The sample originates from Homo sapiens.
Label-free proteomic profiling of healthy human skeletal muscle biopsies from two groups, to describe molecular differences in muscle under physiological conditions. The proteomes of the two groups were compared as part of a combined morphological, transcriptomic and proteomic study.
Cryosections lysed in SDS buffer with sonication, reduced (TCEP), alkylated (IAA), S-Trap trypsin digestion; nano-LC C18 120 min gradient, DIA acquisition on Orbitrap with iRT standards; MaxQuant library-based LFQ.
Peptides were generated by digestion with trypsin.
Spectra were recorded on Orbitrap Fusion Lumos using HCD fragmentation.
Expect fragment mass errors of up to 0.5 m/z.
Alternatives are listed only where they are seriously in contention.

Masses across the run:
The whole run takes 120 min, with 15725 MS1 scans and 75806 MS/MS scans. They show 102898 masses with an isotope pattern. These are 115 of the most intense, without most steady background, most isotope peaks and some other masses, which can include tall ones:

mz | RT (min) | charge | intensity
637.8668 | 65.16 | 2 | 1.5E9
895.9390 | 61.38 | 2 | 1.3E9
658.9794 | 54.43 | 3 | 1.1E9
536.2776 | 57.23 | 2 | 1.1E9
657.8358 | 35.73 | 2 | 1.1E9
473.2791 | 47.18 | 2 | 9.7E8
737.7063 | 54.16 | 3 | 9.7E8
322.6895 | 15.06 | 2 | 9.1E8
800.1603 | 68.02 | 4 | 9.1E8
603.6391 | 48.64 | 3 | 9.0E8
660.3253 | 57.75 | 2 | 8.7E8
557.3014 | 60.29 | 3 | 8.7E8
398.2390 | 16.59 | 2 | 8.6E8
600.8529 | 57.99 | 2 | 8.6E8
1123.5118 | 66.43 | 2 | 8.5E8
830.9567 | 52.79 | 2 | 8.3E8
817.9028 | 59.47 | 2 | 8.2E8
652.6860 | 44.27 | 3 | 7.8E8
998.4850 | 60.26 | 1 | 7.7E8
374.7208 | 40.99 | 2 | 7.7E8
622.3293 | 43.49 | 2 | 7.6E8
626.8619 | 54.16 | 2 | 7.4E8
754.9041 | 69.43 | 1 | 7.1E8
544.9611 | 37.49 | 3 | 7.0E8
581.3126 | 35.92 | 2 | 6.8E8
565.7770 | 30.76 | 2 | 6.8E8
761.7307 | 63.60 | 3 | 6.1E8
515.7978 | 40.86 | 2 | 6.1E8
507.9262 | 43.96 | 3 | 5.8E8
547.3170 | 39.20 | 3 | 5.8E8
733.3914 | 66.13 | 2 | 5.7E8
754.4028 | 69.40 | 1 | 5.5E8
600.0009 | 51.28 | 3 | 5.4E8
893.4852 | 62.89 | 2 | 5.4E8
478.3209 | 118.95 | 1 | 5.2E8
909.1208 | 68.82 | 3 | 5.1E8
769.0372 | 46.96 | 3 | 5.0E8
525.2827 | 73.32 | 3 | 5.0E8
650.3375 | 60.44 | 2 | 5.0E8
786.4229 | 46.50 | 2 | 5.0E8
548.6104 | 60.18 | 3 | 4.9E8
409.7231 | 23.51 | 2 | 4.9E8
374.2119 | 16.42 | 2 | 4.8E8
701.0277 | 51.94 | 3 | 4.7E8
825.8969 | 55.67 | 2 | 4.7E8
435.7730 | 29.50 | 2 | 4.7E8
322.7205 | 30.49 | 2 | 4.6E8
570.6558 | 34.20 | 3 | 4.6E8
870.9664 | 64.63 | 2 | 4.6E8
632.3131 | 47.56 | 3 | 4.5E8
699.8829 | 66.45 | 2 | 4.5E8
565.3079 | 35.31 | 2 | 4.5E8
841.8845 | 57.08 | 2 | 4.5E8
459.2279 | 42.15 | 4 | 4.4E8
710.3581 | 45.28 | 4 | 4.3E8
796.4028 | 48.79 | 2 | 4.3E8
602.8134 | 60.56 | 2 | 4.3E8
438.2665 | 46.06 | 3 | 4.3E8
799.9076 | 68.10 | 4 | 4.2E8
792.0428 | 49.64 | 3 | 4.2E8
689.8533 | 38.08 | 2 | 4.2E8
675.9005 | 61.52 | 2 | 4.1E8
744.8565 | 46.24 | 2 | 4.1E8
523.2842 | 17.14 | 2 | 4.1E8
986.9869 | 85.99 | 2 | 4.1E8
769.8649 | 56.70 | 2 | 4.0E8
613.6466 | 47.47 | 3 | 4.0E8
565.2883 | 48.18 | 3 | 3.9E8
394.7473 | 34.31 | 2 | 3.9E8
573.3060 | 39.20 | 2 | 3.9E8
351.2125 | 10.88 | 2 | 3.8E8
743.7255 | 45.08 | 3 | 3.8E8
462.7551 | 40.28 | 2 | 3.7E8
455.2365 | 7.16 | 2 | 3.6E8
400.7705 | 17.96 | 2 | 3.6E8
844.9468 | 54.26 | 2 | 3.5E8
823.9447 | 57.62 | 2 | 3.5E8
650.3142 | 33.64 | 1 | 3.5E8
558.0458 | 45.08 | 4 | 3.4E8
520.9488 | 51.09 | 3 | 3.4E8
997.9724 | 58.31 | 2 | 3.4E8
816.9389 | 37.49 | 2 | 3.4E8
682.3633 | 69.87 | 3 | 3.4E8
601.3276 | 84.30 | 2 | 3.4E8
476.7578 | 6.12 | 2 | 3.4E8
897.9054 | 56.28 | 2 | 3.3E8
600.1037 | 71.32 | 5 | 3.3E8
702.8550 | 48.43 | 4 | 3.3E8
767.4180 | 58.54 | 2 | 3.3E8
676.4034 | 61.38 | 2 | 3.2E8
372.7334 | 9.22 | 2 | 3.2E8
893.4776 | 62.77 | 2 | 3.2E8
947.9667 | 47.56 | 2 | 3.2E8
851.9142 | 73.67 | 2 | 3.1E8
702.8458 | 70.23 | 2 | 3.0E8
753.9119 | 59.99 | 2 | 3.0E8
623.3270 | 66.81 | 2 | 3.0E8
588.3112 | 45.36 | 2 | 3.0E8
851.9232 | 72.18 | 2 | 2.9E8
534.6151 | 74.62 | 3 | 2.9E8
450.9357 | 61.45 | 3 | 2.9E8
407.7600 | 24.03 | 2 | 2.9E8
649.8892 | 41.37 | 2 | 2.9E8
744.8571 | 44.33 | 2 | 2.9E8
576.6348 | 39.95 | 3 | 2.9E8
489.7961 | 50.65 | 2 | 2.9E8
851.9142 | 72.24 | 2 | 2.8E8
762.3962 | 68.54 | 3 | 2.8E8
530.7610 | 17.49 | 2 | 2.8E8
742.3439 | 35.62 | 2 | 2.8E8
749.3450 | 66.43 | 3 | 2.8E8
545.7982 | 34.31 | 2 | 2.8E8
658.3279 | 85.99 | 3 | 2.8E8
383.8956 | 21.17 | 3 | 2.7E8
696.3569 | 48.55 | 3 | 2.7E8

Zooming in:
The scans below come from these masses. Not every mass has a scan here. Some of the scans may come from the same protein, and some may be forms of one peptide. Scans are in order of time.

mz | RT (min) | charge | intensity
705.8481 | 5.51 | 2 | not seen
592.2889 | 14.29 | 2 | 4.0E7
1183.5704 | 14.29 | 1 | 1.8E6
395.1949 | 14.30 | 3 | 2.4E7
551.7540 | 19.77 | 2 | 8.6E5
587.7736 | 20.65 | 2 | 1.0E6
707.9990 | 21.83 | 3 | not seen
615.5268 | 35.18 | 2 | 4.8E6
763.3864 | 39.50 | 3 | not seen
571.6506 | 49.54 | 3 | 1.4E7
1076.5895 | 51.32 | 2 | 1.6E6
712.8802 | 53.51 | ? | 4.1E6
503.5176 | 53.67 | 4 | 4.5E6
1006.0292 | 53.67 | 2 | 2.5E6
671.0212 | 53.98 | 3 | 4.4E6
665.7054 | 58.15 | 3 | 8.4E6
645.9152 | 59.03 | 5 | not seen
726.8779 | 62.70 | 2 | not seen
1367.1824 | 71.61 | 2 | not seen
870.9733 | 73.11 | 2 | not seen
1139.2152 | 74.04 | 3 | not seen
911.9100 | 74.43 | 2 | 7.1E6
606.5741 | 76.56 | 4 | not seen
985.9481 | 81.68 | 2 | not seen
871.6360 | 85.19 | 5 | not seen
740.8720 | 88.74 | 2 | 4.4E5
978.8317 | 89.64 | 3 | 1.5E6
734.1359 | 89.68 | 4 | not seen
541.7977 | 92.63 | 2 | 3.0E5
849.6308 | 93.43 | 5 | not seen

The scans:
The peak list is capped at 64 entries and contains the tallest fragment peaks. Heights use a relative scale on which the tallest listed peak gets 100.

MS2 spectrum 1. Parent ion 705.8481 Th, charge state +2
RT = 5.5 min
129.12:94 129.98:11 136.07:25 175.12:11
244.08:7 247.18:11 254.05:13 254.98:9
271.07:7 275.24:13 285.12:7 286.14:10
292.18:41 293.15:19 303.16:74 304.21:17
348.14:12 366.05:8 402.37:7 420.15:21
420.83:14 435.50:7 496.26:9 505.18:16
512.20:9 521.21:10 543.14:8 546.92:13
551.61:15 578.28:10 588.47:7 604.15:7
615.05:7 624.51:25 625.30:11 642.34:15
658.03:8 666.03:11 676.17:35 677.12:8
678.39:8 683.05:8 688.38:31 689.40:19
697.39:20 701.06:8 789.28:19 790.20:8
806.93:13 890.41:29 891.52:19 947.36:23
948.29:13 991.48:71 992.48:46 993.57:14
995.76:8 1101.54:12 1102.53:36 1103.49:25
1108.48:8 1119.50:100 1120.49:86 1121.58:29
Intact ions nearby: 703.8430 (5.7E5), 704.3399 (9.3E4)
Labelled peaks: 175.12 (y1 +R), 303.16 (y2 +Q), 676.17 (y5 +EED), 789.28 (y6 +I), 890.41 (y7 +T), 991.48 (y8 +T), 496.26 (y8++), 1119.50 (y9 +Q), 624.51 (y10++ +K), 292.18 (b2 +YK), 420.15 (b3 +Q), 521.21 (b4 +T), 1108.48 (b9), 285.12 (y2-H2O), 286.14 (y2-NH3), 1101.54 (y9-H2O), 402.37 (b3-H2O), 604.15 (b5-H2O), 677.12 (y5 isotope), 790.20 (y6 isotope), 891.52 (y7 isotope), 992.48 (y8 isotope), 1120.49 (y9 isotope)
Plausible peptides:
1) YKQTTIEEDQR	very strong, 99%

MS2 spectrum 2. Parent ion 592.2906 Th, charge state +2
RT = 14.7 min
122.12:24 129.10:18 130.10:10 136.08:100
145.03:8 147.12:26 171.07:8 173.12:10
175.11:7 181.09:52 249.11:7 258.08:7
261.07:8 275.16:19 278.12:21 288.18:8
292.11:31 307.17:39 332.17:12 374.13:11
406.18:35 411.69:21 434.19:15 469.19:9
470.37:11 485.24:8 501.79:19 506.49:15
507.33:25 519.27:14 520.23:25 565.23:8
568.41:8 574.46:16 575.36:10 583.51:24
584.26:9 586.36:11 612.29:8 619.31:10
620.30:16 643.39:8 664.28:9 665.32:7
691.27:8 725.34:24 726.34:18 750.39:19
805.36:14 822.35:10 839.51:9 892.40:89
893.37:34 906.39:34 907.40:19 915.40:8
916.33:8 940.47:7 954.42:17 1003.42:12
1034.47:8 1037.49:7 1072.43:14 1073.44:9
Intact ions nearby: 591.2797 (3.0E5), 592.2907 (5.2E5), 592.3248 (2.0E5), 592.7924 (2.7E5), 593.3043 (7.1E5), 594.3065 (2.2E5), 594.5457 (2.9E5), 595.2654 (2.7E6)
Labelled peaks: 147.12 (y1 +K), 307.17 (y2 +C[Carbamidomethyl]), 406.18 (y3 +V), 519.27 (y4 +L), 620.30 (y5 +T), 691.27 (y6 +A), 805.36 (y7 +N), 892.40 (y8 +S), 292.11 (b2 +YQ), 1037.49 (b9), 129.10 (y1-H2O), 1003.42 (y9-NH3), 275.16 (b2-NH3), 750.39 (a7), 583.51 (prec-H2O++), 893.37 (y8 isotope)
Plausible peptides:
1) YQSNATLVC[Carbamidomethyl]K	very strong, 99%

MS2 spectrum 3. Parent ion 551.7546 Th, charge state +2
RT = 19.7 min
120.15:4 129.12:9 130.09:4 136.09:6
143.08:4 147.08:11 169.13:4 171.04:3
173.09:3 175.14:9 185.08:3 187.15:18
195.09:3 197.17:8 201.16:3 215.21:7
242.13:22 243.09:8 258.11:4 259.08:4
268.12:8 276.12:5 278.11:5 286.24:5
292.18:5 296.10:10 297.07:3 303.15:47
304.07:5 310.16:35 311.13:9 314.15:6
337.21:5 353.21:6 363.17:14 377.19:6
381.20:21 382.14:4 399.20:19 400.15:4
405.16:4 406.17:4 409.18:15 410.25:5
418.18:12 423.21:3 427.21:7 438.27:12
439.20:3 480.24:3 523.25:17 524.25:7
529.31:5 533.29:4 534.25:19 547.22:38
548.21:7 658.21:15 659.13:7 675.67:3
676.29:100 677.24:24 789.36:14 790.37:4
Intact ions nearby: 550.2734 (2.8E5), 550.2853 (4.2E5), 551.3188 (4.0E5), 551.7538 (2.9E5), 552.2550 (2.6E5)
Against scan 1, the neutral mass is about 308.19 Da lighter. Shared peaks include scan 1's y1, y2, y5 and y6.
Labelled peaks: 175.14 (y1 +R), 303.15 (y2 +Q), 418.18 (y3 +D), 547.22 (y4 +E), 676.29 (y5 +E), 789.36 (y6 +I), 314.15 (b3 +[Gln->pyro-Glu]-QTT), 427.21 (b4 +I), 529.31 (y4-H2O), 658.21 (y5-H2O), 195.09 (b2-H2O), 296.10 (b3-H2O), 409.18 (b4-H2O), 185.08 (a2), 399.20 (a4), 548.21 (y4 isotope), 659.13 (y5-H2O isotope), 677.24 (y5 isotope), 790.37 (y6 isotope)
Plausible peptides:
1) [Gln->pyro-Glu]-QTTIEEDQR	very strong, 99%

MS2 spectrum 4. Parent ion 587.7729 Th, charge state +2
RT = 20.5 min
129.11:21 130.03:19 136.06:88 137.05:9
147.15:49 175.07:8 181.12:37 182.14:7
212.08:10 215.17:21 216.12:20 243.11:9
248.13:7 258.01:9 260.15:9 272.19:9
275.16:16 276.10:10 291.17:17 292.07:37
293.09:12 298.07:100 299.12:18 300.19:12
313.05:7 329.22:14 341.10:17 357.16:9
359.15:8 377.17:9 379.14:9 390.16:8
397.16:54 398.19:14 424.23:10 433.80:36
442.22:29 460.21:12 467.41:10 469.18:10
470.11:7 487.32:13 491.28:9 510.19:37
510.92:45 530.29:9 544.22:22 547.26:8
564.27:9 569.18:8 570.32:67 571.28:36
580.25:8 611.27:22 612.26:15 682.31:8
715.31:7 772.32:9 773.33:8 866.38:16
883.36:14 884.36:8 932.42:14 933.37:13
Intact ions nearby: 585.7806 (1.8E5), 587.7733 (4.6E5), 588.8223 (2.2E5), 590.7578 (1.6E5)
Against scan 2, this peptide measures about 9.04 Da lighter. Shared peaks include that scan's b2 and y1. Moved by the same mass: that scan's y2 to 298.07, y3 to 397.16, y4 to 510.19, y5 to 611.27, y6 to 682.31.
Labelled peaks: 147.15 (y1 +K), 298.07 (y2 +C[Trioxidation]), 397.16 (y3 +V), 510.19 (y4 +L), 611.27 (y5 +T), 682.31 (y6 +A), 883.36 (y8 +SN), 442.22 (y8++), 292.07 (b2 +YQ), 379.14 (b3 +S), 564.27 (b5 +NA), 129.11 (y1-H2O), 866.38 (y8-NH3), 275.16 (b2-NH3), 547.26 (b5-NH3), 398.19 (y3 isotope), 884.36 (y8 isotope)
Plausible peptides:
1) YQSNATLVC[Trioxidation]K	strong, 90%

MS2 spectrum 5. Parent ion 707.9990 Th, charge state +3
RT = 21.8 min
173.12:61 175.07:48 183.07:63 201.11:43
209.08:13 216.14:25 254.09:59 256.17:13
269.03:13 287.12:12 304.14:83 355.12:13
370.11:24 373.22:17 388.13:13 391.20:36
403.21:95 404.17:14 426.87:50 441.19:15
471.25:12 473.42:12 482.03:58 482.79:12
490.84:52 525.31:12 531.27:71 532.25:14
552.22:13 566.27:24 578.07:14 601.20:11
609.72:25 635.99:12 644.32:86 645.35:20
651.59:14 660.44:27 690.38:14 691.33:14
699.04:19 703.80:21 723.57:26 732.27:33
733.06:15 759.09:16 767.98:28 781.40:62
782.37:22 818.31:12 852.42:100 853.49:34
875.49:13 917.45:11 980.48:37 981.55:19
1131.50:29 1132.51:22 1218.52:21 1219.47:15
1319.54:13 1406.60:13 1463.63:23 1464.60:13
Labelled peaks: 175.07 (y1 +R), 304.14 (y2 +E), 403.21 (y3 +V), 531.27 (y4 +Q), 644.32 (y5 +L), 781.40 (y6 +H), 391.20 (y6++), 852.42 (y7 +A), 426.87 (y7++), 980.48 (y8 +Q), 490.84 (y8++), 1131.50 (y9 +C[Trioxidation]), 566.27 (y9++), 1218.52 (y10 +S), 609.72 (y10++), 1319.54 (y11 +T), 660.44 (y11++), 1406.60 (y12 +S), 703.80 (y12++), 1463.63 (y13 +G), 732.27 (y13++), 767.98 (y14++ +A), 818.31 (y15++ +T), 875.49 (y16++ +N), 201.11 (b2 +VT), 373.22 (b4 +AT), 635.99 (b13++), 287.12 (y2-NH3), 183.07 (b2-H2O), 254.09 (b3-H2O), 355.12 (b4-H2O), 173.12 (a2), 404.17 (y3 isotope), 532.25 (y4 isotope), 645.35 (y5 isotope), 782.37 (y6 isotope), 853.49 (y7 isotope), 981.55 (y8 isotope), 1132.51 (y9 isotope), 1219.47 (y10 isotope), 1464.60 (y13 isotope)
Plausible peptides:
1) VTATNTAGSTSC[Trioxidation]QAHLQVER	strong, 90%

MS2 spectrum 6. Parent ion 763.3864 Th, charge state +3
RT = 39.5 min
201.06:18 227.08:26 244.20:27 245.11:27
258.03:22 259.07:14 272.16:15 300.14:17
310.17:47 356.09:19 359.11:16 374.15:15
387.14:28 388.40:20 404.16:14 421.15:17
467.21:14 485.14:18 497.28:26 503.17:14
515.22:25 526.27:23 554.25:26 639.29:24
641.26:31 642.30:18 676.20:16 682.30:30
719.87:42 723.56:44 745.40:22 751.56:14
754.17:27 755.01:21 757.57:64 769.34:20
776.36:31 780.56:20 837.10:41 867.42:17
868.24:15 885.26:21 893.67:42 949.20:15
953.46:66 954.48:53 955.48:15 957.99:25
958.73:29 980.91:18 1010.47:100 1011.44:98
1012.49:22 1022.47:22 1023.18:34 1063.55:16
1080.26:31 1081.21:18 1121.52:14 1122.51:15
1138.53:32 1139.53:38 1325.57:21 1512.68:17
Labelled peaks: 310.17 (y2 +YK), 526.27 (y4 +SE), 639.29 (y5 +L), 776.36 (y6 +H), 554.25 (y9++ +TTQ), 780.56 (y13++), 837.10 (y14++ +L), 893.67 (y15++ +L), 957.99 (y16++ +E), 1022.47 (y17++ +E), 682.30 (y17+++), 1080.26 (y18++ +D), 245.11 (b2 +ED), 374.15 (b3 +E), 503.17 (b4 +E), 1512.68 (b13), 421.15 (y3-H2O), 949.20 (y16-H2O++), 227.08 (b2-H2O), 356.09 (b3-H2O), 485.14 (b4-H2O), 867.42 (b7-H2O), 885.26 (b7 or y15-NH3++)
Plausible peptides:
1) EDEELLRPVTTTQHLSEYK	very strong, 99%

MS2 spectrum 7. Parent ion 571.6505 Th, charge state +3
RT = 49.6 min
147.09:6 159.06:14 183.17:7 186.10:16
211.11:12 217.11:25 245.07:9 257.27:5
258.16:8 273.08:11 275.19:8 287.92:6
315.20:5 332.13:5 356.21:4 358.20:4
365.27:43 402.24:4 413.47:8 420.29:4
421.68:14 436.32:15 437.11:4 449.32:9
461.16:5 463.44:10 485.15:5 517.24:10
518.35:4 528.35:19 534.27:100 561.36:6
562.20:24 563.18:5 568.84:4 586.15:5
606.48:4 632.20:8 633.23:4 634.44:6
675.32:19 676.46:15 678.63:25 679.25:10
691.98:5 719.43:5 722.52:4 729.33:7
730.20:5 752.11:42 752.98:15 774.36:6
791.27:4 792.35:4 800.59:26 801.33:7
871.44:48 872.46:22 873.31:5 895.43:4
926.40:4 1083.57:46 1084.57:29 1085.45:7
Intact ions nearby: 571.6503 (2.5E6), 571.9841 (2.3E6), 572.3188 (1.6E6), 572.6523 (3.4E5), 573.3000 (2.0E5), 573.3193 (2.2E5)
Labelled peaks: 147.09 (y1 +K), 275.19 (y2 +Q), 461.16 (y3 +W), 562.20 (y4 +T), 675.32 (y5 +I), 774.36 (y6 +V), 871.44 (y7 +P), 436.32 (y7++), 1083.57 (y9 +PD), 606.48 (y10++ +K), 678.63 (y12++ +SG), 752.11 (y13++ +F), 800.59 (y14++ +P), 534.27 (y14+++), 211.11 (b2 +IP), 358.20 (b3 +F), 421.68 (b8++), 258.16 (y2-NH3), 183.17 (a2), 159.06 (immonium W), 563.18 (y4 isotope), 872.46 (y7 isotope), 1084.57 (y9 isotope)
Plausible peptides:
1) IPFSGKPDPVITWQK	very strong, 99%

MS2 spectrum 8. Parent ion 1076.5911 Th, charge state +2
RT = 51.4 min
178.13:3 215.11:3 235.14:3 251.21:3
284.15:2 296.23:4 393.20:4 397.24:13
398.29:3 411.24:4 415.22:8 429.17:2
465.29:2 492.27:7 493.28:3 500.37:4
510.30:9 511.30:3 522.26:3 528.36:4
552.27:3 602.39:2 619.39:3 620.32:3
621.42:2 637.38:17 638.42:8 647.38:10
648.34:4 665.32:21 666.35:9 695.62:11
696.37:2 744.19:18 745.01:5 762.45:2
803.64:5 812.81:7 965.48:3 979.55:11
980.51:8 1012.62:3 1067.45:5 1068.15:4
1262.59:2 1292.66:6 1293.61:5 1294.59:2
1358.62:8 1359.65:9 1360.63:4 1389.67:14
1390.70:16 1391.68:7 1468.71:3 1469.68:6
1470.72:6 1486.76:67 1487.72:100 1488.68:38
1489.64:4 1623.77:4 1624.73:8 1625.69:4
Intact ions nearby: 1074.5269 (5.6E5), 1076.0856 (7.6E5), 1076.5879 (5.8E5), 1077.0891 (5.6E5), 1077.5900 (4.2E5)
Labelled peaks: 522.26 (y4), 979.55 (y8), 1292.66 (y11 +PTD), 1389.67 (y12 +P), 695.62 (y12++), 1486.76 (y13 +P), 744.19 (y13++), 1623.77 (y14 +H), 215.11 (b2 +LT), 415.22 (b4 +VT), 528.36 (b5 +L), 665.32 (b6 +H), 762.45 (b7 +P), 1468.71 (y13-H2O), 1469.68 (y13-NH3), 296.23 (b3-H2O), 397.24 (b4-H2O), 510.30 (b5-H2O), 647.38 (b6-H2O), 500.37 (a5), 637.38 (a6), 398.29 (b4-H2O isotope), 666.35 (b6 isotope), 1293.61 (y11 isotope), 1470.72 (y13-NH3 isotope)
Plausible peptides:
1) LTVTLHPPPTDSTLRPMFK isolated at M+1	very strong, 99%

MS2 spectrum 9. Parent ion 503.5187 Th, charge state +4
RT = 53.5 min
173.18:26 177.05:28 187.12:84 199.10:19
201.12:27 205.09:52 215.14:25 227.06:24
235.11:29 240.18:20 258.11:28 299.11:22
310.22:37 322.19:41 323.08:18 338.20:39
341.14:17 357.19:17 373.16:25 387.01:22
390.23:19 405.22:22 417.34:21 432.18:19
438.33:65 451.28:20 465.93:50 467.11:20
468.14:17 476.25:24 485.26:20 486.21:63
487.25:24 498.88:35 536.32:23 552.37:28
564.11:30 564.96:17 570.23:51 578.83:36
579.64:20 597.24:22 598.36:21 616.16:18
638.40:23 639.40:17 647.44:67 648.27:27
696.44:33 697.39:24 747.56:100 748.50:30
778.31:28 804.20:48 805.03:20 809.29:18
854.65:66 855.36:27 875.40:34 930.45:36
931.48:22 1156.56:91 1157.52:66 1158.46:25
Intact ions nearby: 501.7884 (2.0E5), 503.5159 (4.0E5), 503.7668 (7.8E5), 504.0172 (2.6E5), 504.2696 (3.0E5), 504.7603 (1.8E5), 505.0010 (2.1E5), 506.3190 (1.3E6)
Labelled peaks: 310.22 (y2 +YK), 597.24 (y4 +TW), 299.11 (y4++), 696.44 (y5 +V), 417.34 (y6++ +H), 930.45 (y7 +P), 465.93 (y7++), 1156.56 (y9 +PE), 578.83 (y9++), 647.44 (y10++ +H), 432.18 (y10+++), 747.56 (y12++ +TV), 804.20 (y13++ +I), 536.32 (y13+++), 854.65 (y14++ +T), 205.09 (b2 +FG), 405.22 (b4 +VT), 855.36 (b8), 187.12 (b2-H2O), 177.05 (a2), 931.48 (y7 isotope), 1157.52 (y9 isotope)
Plausible peptides:
1) FGVTITVHPEPHVTWYK	very strong, 99%

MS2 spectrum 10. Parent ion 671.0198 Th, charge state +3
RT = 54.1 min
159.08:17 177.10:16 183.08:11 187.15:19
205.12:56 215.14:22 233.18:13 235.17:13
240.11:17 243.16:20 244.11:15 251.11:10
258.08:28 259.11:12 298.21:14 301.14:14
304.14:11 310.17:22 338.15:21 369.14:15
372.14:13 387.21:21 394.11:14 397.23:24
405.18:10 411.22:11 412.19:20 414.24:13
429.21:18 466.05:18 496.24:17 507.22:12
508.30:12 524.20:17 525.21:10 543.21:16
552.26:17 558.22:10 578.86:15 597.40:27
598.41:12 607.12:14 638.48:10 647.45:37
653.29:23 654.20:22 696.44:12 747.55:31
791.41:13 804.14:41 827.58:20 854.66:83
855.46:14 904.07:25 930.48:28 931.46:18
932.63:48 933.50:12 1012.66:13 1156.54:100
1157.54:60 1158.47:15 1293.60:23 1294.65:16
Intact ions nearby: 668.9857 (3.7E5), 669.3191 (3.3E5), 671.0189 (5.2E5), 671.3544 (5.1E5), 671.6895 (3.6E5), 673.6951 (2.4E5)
Same neutral mass as scan 9, at another charge. Shared peaks include that scan's y5, y7, y9, y9++, y10++, y12++, y13++ and y14++.
Labelled peaks: 310.17 (y2 +YK), 496.24 (y3 +W), 696.44 (y5 +VT), 930.48 (y7 +PH), 1156.54 (y9 +PE), 578.86 (y9++), 1293.60 (y10 +H), 647.45 (y10++), 747.55 (y12++ +TV), 804.14 (y13++ +I), 854.66 (y14++ +T), 904.07 (y15++ +V), 932.63 (y16++ +G), 205.12 (b2 +FG), 304.14 (b3 +V), 405.18 (b4 +T), 638.48 (y10-H2O++), 187.15 (b2-H2O), 387.21 (b4-H2O), 177.10 (a2), 159.08 (immonium W), 931.46 (y7 isotope), 1157.54 (y9 isotope), 1294.65 (y10 isotope)
Plausible peptides:
1) FGVTITVHPEPHVTWYK	very strong, 99%

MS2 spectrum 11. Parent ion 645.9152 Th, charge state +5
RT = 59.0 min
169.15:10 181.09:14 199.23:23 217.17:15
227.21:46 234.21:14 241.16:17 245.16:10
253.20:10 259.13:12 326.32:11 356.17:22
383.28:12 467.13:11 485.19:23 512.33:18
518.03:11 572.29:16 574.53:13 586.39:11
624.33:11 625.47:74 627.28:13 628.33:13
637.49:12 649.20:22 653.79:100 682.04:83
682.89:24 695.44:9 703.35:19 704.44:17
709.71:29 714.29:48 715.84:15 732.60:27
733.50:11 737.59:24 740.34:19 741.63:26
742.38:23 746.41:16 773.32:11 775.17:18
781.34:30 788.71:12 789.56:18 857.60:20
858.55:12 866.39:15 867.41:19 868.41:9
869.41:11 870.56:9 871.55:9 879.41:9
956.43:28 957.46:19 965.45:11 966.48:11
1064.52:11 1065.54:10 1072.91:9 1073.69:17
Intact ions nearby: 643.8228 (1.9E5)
Labelled peaks: 234.21 (y2 +SK), 512.33 (y4 +FM), 627.28 (y5 +D), 740.34 (y6 +L), 869.41 (y7 +E), 956.43 (y8 +S), 857.60 (y14++), 682.04 (y17+++ +TTQ), 1072.91 (y18++ +T), 245.16 (b2 +ED), 485.19 (b4-H2O), 965.45 (b8-NH3), 217.17 (a2 or y2-NH3), 867.41 (b7-H2O or b22+++), 957.46 (y8 isotope)
Plausible peptides:
1) EDEELLRPVTTTQHLSEYKSELDFMSK	strong, 90%

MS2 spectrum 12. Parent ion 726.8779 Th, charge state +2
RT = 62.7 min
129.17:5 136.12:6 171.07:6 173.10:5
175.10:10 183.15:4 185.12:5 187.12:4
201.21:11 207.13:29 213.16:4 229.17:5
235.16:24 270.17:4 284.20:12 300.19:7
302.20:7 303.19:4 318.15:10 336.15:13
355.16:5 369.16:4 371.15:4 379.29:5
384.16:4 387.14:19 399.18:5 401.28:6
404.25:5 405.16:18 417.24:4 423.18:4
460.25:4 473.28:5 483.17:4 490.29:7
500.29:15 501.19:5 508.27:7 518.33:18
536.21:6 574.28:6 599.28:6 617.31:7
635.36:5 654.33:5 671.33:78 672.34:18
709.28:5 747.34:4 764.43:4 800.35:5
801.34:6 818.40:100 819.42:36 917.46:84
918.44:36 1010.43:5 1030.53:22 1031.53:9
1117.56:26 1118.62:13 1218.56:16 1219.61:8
Labelled peaks: 175.10 (y1 +R), 460.25 (y4 +GVE), 574.28 (y5 +N), 671.33 (y6 +P), 818.40 (y7 +F), 917.46 (y8 +V), 1030.53 (y9 +L), 1117.56 (y10 +S), 1218.56 (y11 +T), 235.16 (b2 +SF), 336.15 (b3 +T), 423.18 (b4 +S), 536.21 (b5 +L), 635.36 (b6 +V), 654.33 (y6-NH3), 800.35 (y7-H2O), 801.34 (y7-NH3), 318.15 (b3-H2O), 405.16 (b4-H2O), 518.33 (b5-H2O), 617.31 (b6-H2O), 764.43 (b7-H2O), 207.13 (a2), 508.27 (a5), 672.34 (y6 isotope), 819.42 (y7 isotope), 918.44 (y8 isotope), 1031.53 (y9 isotope), 1118.62 (y10 isotope), 1219.61 (y11 isotope)
Plausible peptides:
1) SFTSLVFPNGVER	very strong, 99%

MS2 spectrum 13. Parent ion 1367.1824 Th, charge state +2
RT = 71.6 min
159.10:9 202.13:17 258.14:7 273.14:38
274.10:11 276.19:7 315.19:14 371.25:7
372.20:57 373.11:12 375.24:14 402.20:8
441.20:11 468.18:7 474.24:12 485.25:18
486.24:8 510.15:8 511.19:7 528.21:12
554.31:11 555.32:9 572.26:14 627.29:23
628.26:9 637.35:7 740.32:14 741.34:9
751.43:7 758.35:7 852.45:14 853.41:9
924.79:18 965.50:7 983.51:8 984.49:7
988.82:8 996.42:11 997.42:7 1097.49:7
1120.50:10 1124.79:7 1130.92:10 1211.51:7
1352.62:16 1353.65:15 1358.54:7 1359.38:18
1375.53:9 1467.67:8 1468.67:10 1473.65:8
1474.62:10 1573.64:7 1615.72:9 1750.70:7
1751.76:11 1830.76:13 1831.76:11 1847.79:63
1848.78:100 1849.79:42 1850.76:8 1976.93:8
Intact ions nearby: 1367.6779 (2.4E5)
Labelled peaks: 276.19 (y2 +EK), 375.24 (y3 +V), 474.24 (y4 +V), 637.35 (y5 +Y), 751.43 (y6 +N), 852.45 (y7 +T), 1352.62 (y12), 1847.79 (y17), 988.82 (y18++ +K), 202.13 (b2 +NS), 273.14 (b3 +A), 372.20 (b4 +V), 485.25 (b5 +I), 572.26 (b6 +S), 758.35 (b7 +W), 983.51 (b9 +KP), 258.14 (y2-H2O), 1830.76 (y17-NH3), 468.18 (b5-NH3), 554.31 (b6-H2O), 740.32 (b7-H2O), 1751.76 (b17-NH3), 159.10 (immonium W), 373.11 (b4 isotope), 486.24 (b5 isotope), 853.41 (y7 isotope), 1353.65 (y12 isotope), 1831.76 (y17-NH3 isotope)
Plausible peptides:
1) NSAVISWKPPADDGGSWITNYVVEK	very strong, 99%

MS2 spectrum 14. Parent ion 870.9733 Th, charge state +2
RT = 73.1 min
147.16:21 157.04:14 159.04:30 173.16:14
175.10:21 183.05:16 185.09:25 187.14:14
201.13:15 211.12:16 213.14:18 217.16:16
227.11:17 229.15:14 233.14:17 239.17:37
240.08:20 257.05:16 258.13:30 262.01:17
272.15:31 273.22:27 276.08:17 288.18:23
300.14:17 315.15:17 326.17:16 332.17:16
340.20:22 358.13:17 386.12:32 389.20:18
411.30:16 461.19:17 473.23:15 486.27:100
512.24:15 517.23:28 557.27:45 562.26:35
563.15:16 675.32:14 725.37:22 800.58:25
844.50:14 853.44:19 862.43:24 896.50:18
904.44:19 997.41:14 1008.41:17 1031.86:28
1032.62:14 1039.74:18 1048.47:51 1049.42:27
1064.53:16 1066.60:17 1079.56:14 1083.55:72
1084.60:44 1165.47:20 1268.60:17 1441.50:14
Against scan 7, this peptide measures about 28.00 Da heavier. The peaks in common include scan 7's y1, y3, y4, y5, y9 and y14++. Shifted by that mass: that scan's b2 to 239.17, b3 to 386.12.
Labelled peaks: 147.16 (y1 +K), 461.19 (y3 +WQ), 562.26 (y4 +T), 675.32 (y5 +I), 1083.55 (y9), 1268.60 (y11 +GK), 800.58 (y14++ +PFS), 239.17 (b2 +[Formyl]-IP), 386.12 (b3 +F), 473.23 (b4 +S), 1066.60 (b10), 257.05 (y2-H2O), 258.13 (y2-NH3), 512.24 (b5-H2O), 1048.47 (b10-H2O), 211.12 (a2), 358.13 (a3), 853.44 (b8-NH3 or y7-H2O), 159.04 (immonium W), 563.15 (y4 isotope), 1049.42 (b10-H2O isotope), 1084.60 (y9 isotope)
Plausible peptides:
1) [Formyl]-IPFSGKPDPVITWQK	strong, 85%

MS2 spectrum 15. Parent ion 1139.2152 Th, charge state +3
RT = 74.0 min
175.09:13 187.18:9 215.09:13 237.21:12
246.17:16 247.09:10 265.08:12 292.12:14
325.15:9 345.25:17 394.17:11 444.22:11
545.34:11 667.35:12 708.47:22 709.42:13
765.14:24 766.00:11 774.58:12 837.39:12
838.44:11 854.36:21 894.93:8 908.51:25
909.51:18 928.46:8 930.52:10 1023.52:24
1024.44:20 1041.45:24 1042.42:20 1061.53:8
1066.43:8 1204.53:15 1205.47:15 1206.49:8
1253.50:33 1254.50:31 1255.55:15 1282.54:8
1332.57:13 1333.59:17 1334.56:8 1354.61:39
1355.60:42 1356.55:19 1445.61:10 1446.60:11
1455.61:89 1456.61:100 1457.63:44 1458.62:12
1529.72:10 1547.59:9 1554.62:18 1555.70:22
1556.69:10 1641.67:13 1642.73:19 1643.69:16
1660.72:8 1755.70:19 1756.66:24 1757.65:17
Labelled peaks: 175.09 (y1 +R), 246.17 (y2 +A), 345.25 (y3 +V), 444.22 (y4 +V), 545.34 (y5 +T), 708.47 (y6 +Y), 837.39 (y7 +E), 908.51 (y8 +A), 1023.52 (y9 +D), 1253.50 (y11 +DD), 1354.61 (y12 +T), 1455.61 (y13 +T), 1554.62 (y14 +V), 1641.67 (y15 +S), 1755.70 (y16 +N), 265.08 (b2 +YT), 928.46 (b8), 1041.45 (b9 +L), 1204.53 (b10 +Y), 1333.59 (b11 +Q[Deamidated]), 667.35 (b11++), 1446.60 (b12 +L), 1547.59 (b13 +T), 774.58 (b13++), 1660.72 (b14 +I), 394.17 (b3-H2O), 854.36 (b7-NH3), 1529.72 (b13-H2O), 1642.73 (b14-H2O), 237.21 (a2), 709.42 (y6 isotope), 909.51 (y8 isotope), 1254.50 (y11 isotope), 1334.56 (b11 isotope), 1456.61 (y13 isotope), 1643.69 (b14-H2O isotope), 1756.66 (y16 isotope)
Plausible peptides:
1) YTFESDKGLYQ[Deamidated]LTINSVTTDDDAEYTVVAR	weak, 55%
2) YTFESDKGLYQLTINSVTTDDDAEYTVVAR isolated at M+1	very weak, 30%
A deamidated peptide is hard to tell from a heavier isotope of the unmodified one.

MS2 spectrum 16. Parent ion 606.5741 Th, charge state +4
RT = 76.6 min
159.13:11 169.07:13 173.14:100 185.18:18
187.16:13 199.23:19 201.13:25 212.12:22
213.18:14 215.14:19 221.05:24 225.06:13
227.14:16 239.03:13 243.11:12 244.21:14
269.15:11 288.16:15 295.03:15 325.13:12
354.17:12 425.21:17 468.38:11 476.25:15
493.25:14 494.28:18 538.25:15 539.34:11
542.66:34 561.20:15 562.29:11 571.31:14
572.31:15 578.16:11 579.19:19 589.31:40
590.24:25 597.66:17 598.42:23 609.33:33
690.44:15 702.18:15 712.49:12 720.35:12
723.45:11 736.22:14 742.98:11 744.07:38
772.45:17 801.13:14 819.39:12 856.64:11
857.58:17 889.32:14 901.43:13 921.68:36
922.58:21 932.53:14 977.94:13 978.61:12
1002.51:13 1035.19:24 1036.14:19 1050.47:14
Labelled peaks: 288.16 (y2 +IR), 425.21 (y3 +H), 538.25 (y4 +L), 609.33 (y5 +A), 772.45 (y6 +Y), 468.38 (y7++ +Y), 1050.47 (y8 +D), 744.07 (y12++), 921.68 (y15++ +EII), 977.94 (y16++ +I), 1035.19 (y17++ +N), 201.13 (b2 +SL), 173.14 (a2)
Plausible peptides:
1) SLGPNIEIIHEGLDYYALHIR	very strong, 99%

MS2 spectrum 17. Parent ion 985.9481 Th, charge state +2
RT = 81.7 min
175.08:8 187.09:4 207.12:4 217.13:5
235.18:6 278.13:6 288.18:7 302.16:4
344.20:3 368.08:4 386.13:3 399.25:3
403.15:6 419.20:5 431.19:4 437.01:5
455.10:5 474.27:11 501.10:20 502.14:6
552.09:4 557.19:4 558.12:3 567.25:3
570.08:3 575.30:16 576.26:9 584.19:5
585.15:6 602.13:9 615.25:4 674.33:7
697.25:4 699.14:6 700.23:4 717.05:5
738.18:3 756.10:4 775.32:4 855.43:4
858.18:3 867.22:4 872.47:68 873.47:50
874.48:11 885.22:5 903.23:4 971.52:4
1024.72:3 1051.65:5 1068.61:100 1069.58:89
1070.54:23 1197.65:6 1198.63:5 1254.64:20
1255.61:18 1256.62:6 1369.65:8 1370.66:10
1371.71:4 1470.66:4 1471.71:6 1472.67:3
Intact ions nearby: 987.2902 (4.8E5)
Labelled peaks: 175.08 (y1 +R), 288.18 (y2 +L), 474.27 (y3 +W), 575.30 (y4 +T), 674.33 (y5 +V), 775.32 (y6 +T), 872.47 (y7 +P), 971.52 (y8 +V), 1068.61 (y9 +P), 1197.65 (y10 +E), 1254.64 (y11 +G), 1369.65 (y12 +D), 1470.66 (y13 +T), 235.18 (b2 +FS), 386.13 (b3 +C[Trioxidation]), 501.10 (b4 +D), 602.13 (b5 +T), 717.05 (b6 +D), 903.23 (b8 +GE), 855.43 (y7-NH3), 1051.65 (y9-NH3), 217.13 (b2-H2O), 368.08 (b3-H2O), 584.19 (b5-H2O), 585.15 (b5-NH3), 699.14 (b6-H2O), 756.10 (b7-H2O), 885.22 (b8-H2O), 207.12 (a2), 502.14 (b4 isotope), 1198.63 (y10 isotope), 1255.61 (y11 isotope)
Plausible peptides:
1) FSC[Trioxidation]DTDGEPVPTVTWLR	strong, 90%

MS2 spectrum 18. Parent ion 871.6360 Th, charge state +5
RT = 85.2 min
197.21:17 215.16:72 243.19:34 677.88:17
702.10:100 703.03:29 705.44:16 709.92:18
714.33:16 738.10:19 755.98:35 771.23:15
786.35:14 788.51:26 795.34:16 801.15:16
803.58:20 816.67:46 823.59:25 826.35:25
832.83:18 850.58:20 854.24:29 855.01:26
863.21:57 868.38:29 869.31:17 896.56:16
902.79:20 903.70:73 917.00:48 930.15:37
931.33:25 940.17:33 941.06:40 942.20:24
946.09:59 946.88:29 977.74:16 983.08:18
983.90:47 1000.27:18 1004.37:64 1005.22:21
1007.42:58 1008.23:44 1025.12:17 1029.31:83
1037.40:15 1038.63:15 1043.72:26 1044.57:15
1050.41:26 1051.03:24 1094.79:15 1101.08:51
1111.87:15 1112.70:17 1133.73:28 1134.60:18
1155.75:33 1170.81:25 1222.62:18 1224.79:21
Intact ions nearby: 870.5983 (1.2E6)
Labelled peaks: 702.10 (y11++), 930.15 (y15++), 1043.72 (y17++ +NI), 1155.75 (y19++ +SH), 816.67 (y20+++ +H), 854.24 (y21+++ +L), 946.09 (y23+++ +QF), 983.90 (y24+++ +L), 1007.42 (y25+++ +A), 1050.41 (y26+++ +E), 243.19 (b2 +EI), 795.34 (b20+++), 215.16 (a2), 1133.73 (y9 or y28+++), 868.38 (prec-H2O^5)
Plausible peptides:
1) EIVSYVHQVC[Trioxidation]EALQFLHSHNIGHFDIRPENIIYQTR	very weak, 30%

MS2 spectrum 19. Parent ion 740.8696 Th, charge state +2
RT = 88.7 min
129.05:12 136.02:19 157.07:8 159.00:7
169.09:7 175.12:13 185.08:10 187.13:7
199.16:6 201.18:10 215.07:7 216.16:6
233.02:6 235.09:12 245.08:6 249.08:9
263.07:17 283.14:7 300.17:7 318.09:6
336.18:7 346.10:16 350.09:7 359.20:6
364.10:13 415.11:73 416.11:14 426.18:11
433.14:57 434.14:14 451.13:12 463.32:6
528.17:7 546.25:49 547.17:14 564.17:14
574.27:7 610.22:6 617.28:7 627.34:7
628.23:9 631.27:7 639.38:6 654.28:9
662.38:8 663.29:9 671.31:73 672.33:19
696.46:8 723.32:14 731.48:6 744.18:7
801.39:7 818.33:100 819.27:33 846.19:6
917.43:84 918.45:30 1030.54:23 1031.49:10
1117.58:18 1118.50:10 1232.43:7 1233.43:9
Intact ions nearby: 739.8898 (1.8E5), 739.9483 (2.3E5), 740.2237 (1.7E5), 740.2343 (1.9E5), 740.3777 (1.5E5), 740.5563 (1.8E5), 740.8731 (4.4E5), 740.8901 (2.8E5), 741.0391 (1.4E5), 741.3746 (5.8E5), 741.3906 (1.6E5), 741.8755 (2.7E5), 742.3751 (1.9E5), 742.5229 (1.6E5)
Against scan 12, this peptide measures about 27.98 Da heavier. Recurring here: scan 12's y1, y5, y6, y7, y8, y9 and y10. Shifted by that mass: scan 12's b2 to 263.07, b3 to 364.10, b4 to 451.13, b5 to 564.17, b6 to 663.29.
Labelled peaks: 175.12 (y1 +R), 574.27 (y5), 671.31 (y6 +P), 818.33 (y7 +F), 917.43 (y8 +V), 1030.54 (y9 +L), 1117.58 (y10 +S), 263.07 (b2 +[Formyl]-SF), 364.10 (b3 +T), 451.13 (b4 +S), 564.17 (b5 +L), 663.29 (b6 +V), 157.07 (y1-H2O), 654.28 (y6-NH3), 801.39 (y7-NH3), 245.08 (b2-H2O), 346.10 (b3-H2O), 433.14 (b4-H2O), 546.25 (b5-H2O), 235.09 (a2), 434.14 (b4-H2O isotope), 547.17 (b5-H2O isotope), 672.33 (y6 isotope), 819.27 (y7 isotope), 918.45 (y8 isotope), 1031.49 (y9 isotope), 1118.50 (y10 isotope)
Plausible peptides:
1) [Formyl]-SFTSLVFPNGVER	moderate, 80%
2) S[Formyl]FTSLVFPNGVER	very weak, 5%
The doubt is over which residue is modified.

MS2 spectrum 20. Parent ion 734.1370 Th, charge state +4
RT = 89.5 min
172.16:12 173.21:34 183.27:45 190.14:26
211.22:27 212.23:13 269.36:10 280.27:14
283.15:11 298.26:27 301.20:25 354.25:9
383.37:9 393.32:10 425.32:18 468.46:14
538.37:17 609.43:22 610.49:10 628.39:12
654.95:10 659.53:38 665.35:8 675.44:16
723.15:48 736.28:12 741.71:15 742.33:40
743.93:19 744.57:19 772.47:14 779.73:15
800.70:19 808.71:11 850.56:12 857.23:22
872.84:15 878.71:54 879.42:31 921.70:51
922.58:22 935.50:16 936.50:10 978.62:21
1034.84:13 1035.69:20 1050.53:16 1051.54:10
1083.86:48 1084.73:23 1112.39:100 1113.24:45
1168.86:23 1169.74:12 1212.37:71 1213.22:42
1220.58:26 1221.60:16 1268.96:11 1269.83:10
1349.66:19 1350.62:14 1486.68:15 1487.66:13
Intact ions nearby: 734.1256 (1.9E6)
Against scan 16, this peptide measures about 510.25 Da heavier. The peaks in common include that scan's y3, y4, y5, y6, y7++, y8, y12++ and y15++.
Labelled peaks: 425.32 (y3 +HIR), 538.37 (y4 +L), 609.43 (y5 +A), 772.47 (y6 +Y), 935.50 (y7 +Y), 468.46 (y7++), 1050.53 (y8 +D), 1220.58 (y10 +GL), 1349.66 (y11 +E), 675.44 (y11++), 1486.68 (y12 +H), 743.93 (y12++), 800.70 (y13++ +I), 857.23 (y14++ +I), 921.70 (y15++ +E), 1083.86 (y18++ +PNI), 723.15 (y18+++), 1112.39 (y19++ +G), 1168.86 (y20++ +L), 779.73 (y20+++), 1212.37 (y21++ +S), 808.71 (y21+++), 1268.96 (y22++ +L), 878.71 (y23+++ +P), 173.21 (b2 +DG), 301.20 (b3 +Q), 283.15 (b3-H2O), 610.49 (y5 isotope), 936.50 (y7 isotope), 1051.54 (y8 isotope), 1350.62 (y11 isotope), 1487.66 (y12 isotope)
Plausible peptides:
1) DGQPLSLGPNIEIIHEGLDYYALHIR	very strong, 99%

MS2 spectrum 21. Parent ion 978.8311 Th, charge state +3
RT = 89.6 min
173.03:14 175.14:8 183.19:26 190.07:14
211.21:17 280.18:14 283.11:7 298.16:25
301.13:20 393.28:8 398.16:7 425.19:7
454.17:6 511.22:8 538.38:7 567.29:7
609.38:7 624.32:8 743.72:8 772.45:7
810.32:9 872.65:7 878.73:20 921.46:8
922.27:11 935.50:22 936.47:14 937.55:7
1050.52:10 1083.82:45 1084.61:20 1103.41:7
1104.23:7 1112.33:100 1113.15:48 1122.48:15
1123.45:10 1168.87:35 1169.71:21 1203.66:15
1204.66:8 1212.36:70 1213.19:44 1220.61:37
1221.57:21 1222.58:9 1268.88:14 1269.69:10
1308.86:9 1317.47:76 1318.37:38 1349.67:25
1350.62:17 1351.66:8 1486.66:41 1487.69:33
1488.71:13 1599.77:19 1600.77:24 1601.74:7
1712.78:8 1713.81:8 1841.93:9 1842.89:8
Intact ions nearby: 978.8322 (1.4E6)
Labelled peaks: 175.14 (y1 +R), 425.19 (y3 +HI), 538.38 (y4 +L), 609.38 (y5 +A), 772.45 (y6 +Y), 935.50 (y7 +Y), 1050.52 (y8 +D), 1220.61 (y10 +GL), 1349.67 (y11 +E), 1486.66 (y12 +H), 1599.77 (y13 +I), 1712.78 (y14 +I), 1841.93 (y15 +E), 1083.82 (y18++ +PNI), 1112.33 (y19++ +G), 1168.87 (y20++ +L), 1212.36 (y21++ +S), 1268.88 (y22++ +L), 1317.47 (y23++ +P), 878.73 (y23+++), 173.03 (b2 +DG), 301.13 (b3 +Q), 398.16 (b4 +P), 511.22 (b5 +L), 283.11 (b3-H2O), 936.47 (y7 isotope), 1350.62 (y11 isotope), 1487.69 (y12 isotope), 1842.89 (y15 isotope)
Plausible peptides:
1) DGQPLSLGPNIEIIHEGLDYYALHIR isolated at M+1	weak, 40%
2) DGQPLSLGPN[Deamidated]IEIIHEGLDYYALHIR	weak, 40%
A deamidated peptide is hard to tell from a heavier isotope of the unmodified one.

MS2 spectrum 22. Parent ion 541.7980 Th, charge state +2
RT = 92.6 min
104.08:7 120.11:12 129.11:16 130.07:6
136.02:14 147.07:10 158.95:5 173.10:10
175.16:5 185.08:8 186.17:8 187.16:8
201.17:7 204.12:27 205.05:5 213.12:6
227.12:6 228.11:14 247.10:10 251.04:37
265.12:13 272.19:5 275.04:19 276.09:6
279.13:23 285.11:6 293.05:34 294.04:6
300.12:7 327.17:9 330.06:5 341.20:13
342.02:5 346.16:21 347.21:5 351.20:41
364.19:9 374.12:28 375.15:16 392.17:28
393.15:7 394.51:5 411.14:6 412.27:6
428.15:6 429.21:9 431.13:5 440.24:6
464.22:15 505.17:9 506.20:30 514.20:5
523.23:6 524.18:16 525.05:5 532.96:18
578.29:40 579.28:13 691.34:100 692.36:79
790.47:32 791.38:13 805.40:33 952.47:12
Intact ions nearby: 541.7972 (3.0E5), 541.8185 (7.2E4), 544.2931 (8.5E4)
Labelled peaks: 147.07 (y1 +K), 204.12 (y2 +G), 351.20 (y3 +F), 464.22 (y4 +L), 578.29 (y5 +N), 691.34 (y6 +I), 346.16 (y6++), 790.47 (y7 +V), 293.05 (b2 +[Formyl]-YT), 392.17 (b3 +V), 505.17 (b4 +I), 129.11 (y1-H2O), 187.16 (y2-NH3), 275.04 (b2-H2O), 374.12 (b3-H2O), 265.12 (a2), 364.19 (a3), 532.96 (prec-H2O++), 120.11 (immonium F), 136.02 (immonium Y), 393.15 (b3 isotope), 579.28 (y5 isotope), 791.38 (y7 isotope)
Plausible peptides:
1) [Formyl]-YTVINLFGK	moderate, 80%

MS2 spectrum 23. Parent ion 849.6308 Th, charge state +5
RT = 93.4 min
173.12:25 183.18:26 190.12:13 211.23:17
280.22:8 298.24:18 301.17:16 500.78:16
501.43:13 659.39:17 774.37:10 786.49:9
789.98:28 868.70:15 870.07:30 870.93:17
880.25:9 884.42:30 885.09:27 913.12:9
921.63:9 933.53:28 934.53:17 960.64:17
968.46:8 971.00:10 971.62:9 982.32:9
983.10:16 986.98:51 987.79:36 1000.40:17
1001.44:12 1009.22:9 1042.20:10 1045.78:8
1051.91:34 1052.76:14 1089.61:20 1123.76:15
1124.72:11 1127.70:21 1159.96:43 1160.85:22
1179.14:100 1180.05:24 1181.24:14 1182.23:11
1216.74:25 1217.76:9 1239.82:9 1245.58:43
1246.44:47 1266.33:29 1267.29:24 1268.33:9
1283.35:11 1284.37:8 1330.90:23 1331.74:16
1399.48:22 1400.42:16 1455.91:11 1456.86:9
Compared with scan 20, this peptide measures about 1310.60 Da heavier. Shared peaks include scan 20's b2 and b3. Shifted by that mass, divided by the ion's charge: scan 20's y7++ to 1123.76 (y18++ here), y11++ to 1330.90 (y22++ here), y12++ to 1399.48 (y23++ here), y13++ to 1455.91 (y24++ here), y18+++ to 1159.96 (y29+++ here).
Labelled peaks: 501.43 (y3 +YYR), 659.39 (y5 +TG), 774.37 (y6 +D), 1000.40 (y8 +PE), 500.78 (y8++), 868.70 (y14++), 960.64 (y16++ +AL), 1042.20 (y17++ +Y), 1123.76 (y18++ +Y), 1266.33 (y21++ +GLD), 1330.90 (y22++ +E), 1399.48 (y23++ +H), 1455.91 (y24++ +I), 971.00 (y24+++), 1051.91 (y26+++ +EI), 1159.96 (y29+++ +PNI), 1245.58 (y32+++ +SLG), 173.12 (b2 +DG), 301.17 (b3 +Q), 1246.44 (b23-H2O++), 933.53 (b18-H2O++ or y23+++), 1001.44 (y8 isotope)
Plausible peptides:
1) DGQPLSLGPNIEIIHEGLDYYALHIRDTLPEDTGYYR	strong, 90%

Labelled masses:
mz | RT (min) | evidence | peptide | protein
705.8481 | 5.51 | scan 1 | YKQTTIEEDQR | TTN
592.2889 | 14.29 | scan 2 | YQSNATLVC[Carbamidomethyl]K | TTN
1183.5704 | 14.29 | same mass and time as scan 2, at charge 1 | YQSNATLVC[Carbamidomethyl]K | TTN
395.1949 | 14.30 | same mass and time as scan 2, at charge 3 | YQSNATLVC[Carbamidomethyl]K | TTN
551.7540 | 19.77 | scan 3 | [Gln->pyro-Glu]-QTTIEEDQR | TTN
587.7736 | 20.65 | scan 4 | YQSNATLVC[Trioxidation]K | TTN
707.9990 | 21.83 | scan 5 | VTATNTAGSTSC[Trioxidation]QAHLQVER | TTN
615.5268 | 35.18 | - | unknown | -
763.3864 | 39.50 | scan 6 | EDEELLRPVTTTQHLSEYK | TTN
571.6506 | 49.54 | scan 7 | IPFSGKPDPVITWQK | TTN
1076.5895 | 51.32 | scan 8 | LTVTLHPPPTDSTLRPMFK isolated at M+1 | TTN
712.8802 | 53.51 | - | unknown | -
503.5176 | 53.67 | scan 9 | FGVTITVHPEPHVTWYK | TTN
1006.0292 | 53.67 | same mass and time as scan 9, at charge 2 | FGVTITVHPEPHVTWYK | TTN
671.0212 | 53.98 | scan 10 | FGVTITVHPEPHVTWYK | TTN
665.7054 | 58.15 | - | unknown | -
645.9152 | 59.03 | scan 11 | EDEELLRPVTTTQHLSEYKSELDFMSK | TTN
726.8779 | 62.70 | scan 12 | SFTSLVFPNGVER | TTN
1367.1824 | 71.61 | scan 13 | NSAVISWKPPADDGGSWITNYVVEK | TTN
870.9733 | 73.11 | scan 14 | [Formyl]-IPFSGKPDPVITWQK | TTN
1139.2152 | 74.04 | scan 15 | YTFESDKGLYQ[Deamidated]LTINSVTTDDDAEYTVVAR (uncertain) | TTN
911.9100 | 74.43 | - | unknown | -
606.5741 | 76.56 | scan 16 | SLGPNIEIIHEGLDYYALHIR | TTN
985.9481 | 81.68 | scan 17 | FSC[Trioxidation]DTDGEPVPTVTWLR | TTN
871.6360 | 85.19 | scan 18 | EIVSYVHQVC[Trioxidation]EALQFLHSHNIGHFDIRPENIIYQTR (only a guess) | TTN, if the peptide is right
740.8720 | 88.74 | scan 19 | [Formyl]-SFTSLVFPNGVER (site uncertain) | TTN
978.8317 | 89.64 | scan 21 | DGQPLSLGPNIEIIHEGLDYYALHIR isolated at M+1 (only a guess) | TTN, if the peptide is right
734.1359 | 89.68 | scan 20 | DGQPLSLGPNIEIIHEGLDYYALHIR | TTN
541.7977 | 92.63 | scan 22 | [Formyl]-YTVINLFGK (uncertain) | TTN, if the peptide is right
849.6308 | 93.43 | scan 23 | DGQPLSLGPNIEIIHEGLDYYALHIRDTLPEDTGYYR | TTN

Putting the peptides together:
- Scans 1, 2, 3, 4, 5, 6, 7, 8, 9, 10, 11, 12, 13, 14, 15, 16, 17, 19, 20 and 23: 16 peptides of Titin (TTN, Q8WZ42). These scans cover residues 31665-31689, 31868-31877, 31976-31990, 32008-32020, 32636-32652, 32666-32695, 32707-32725, 32758-32814, 32907-32917, 33128-33154 and 33507-33523 of its 34350 residues. Scans 18, 21 and 22 may belong here too.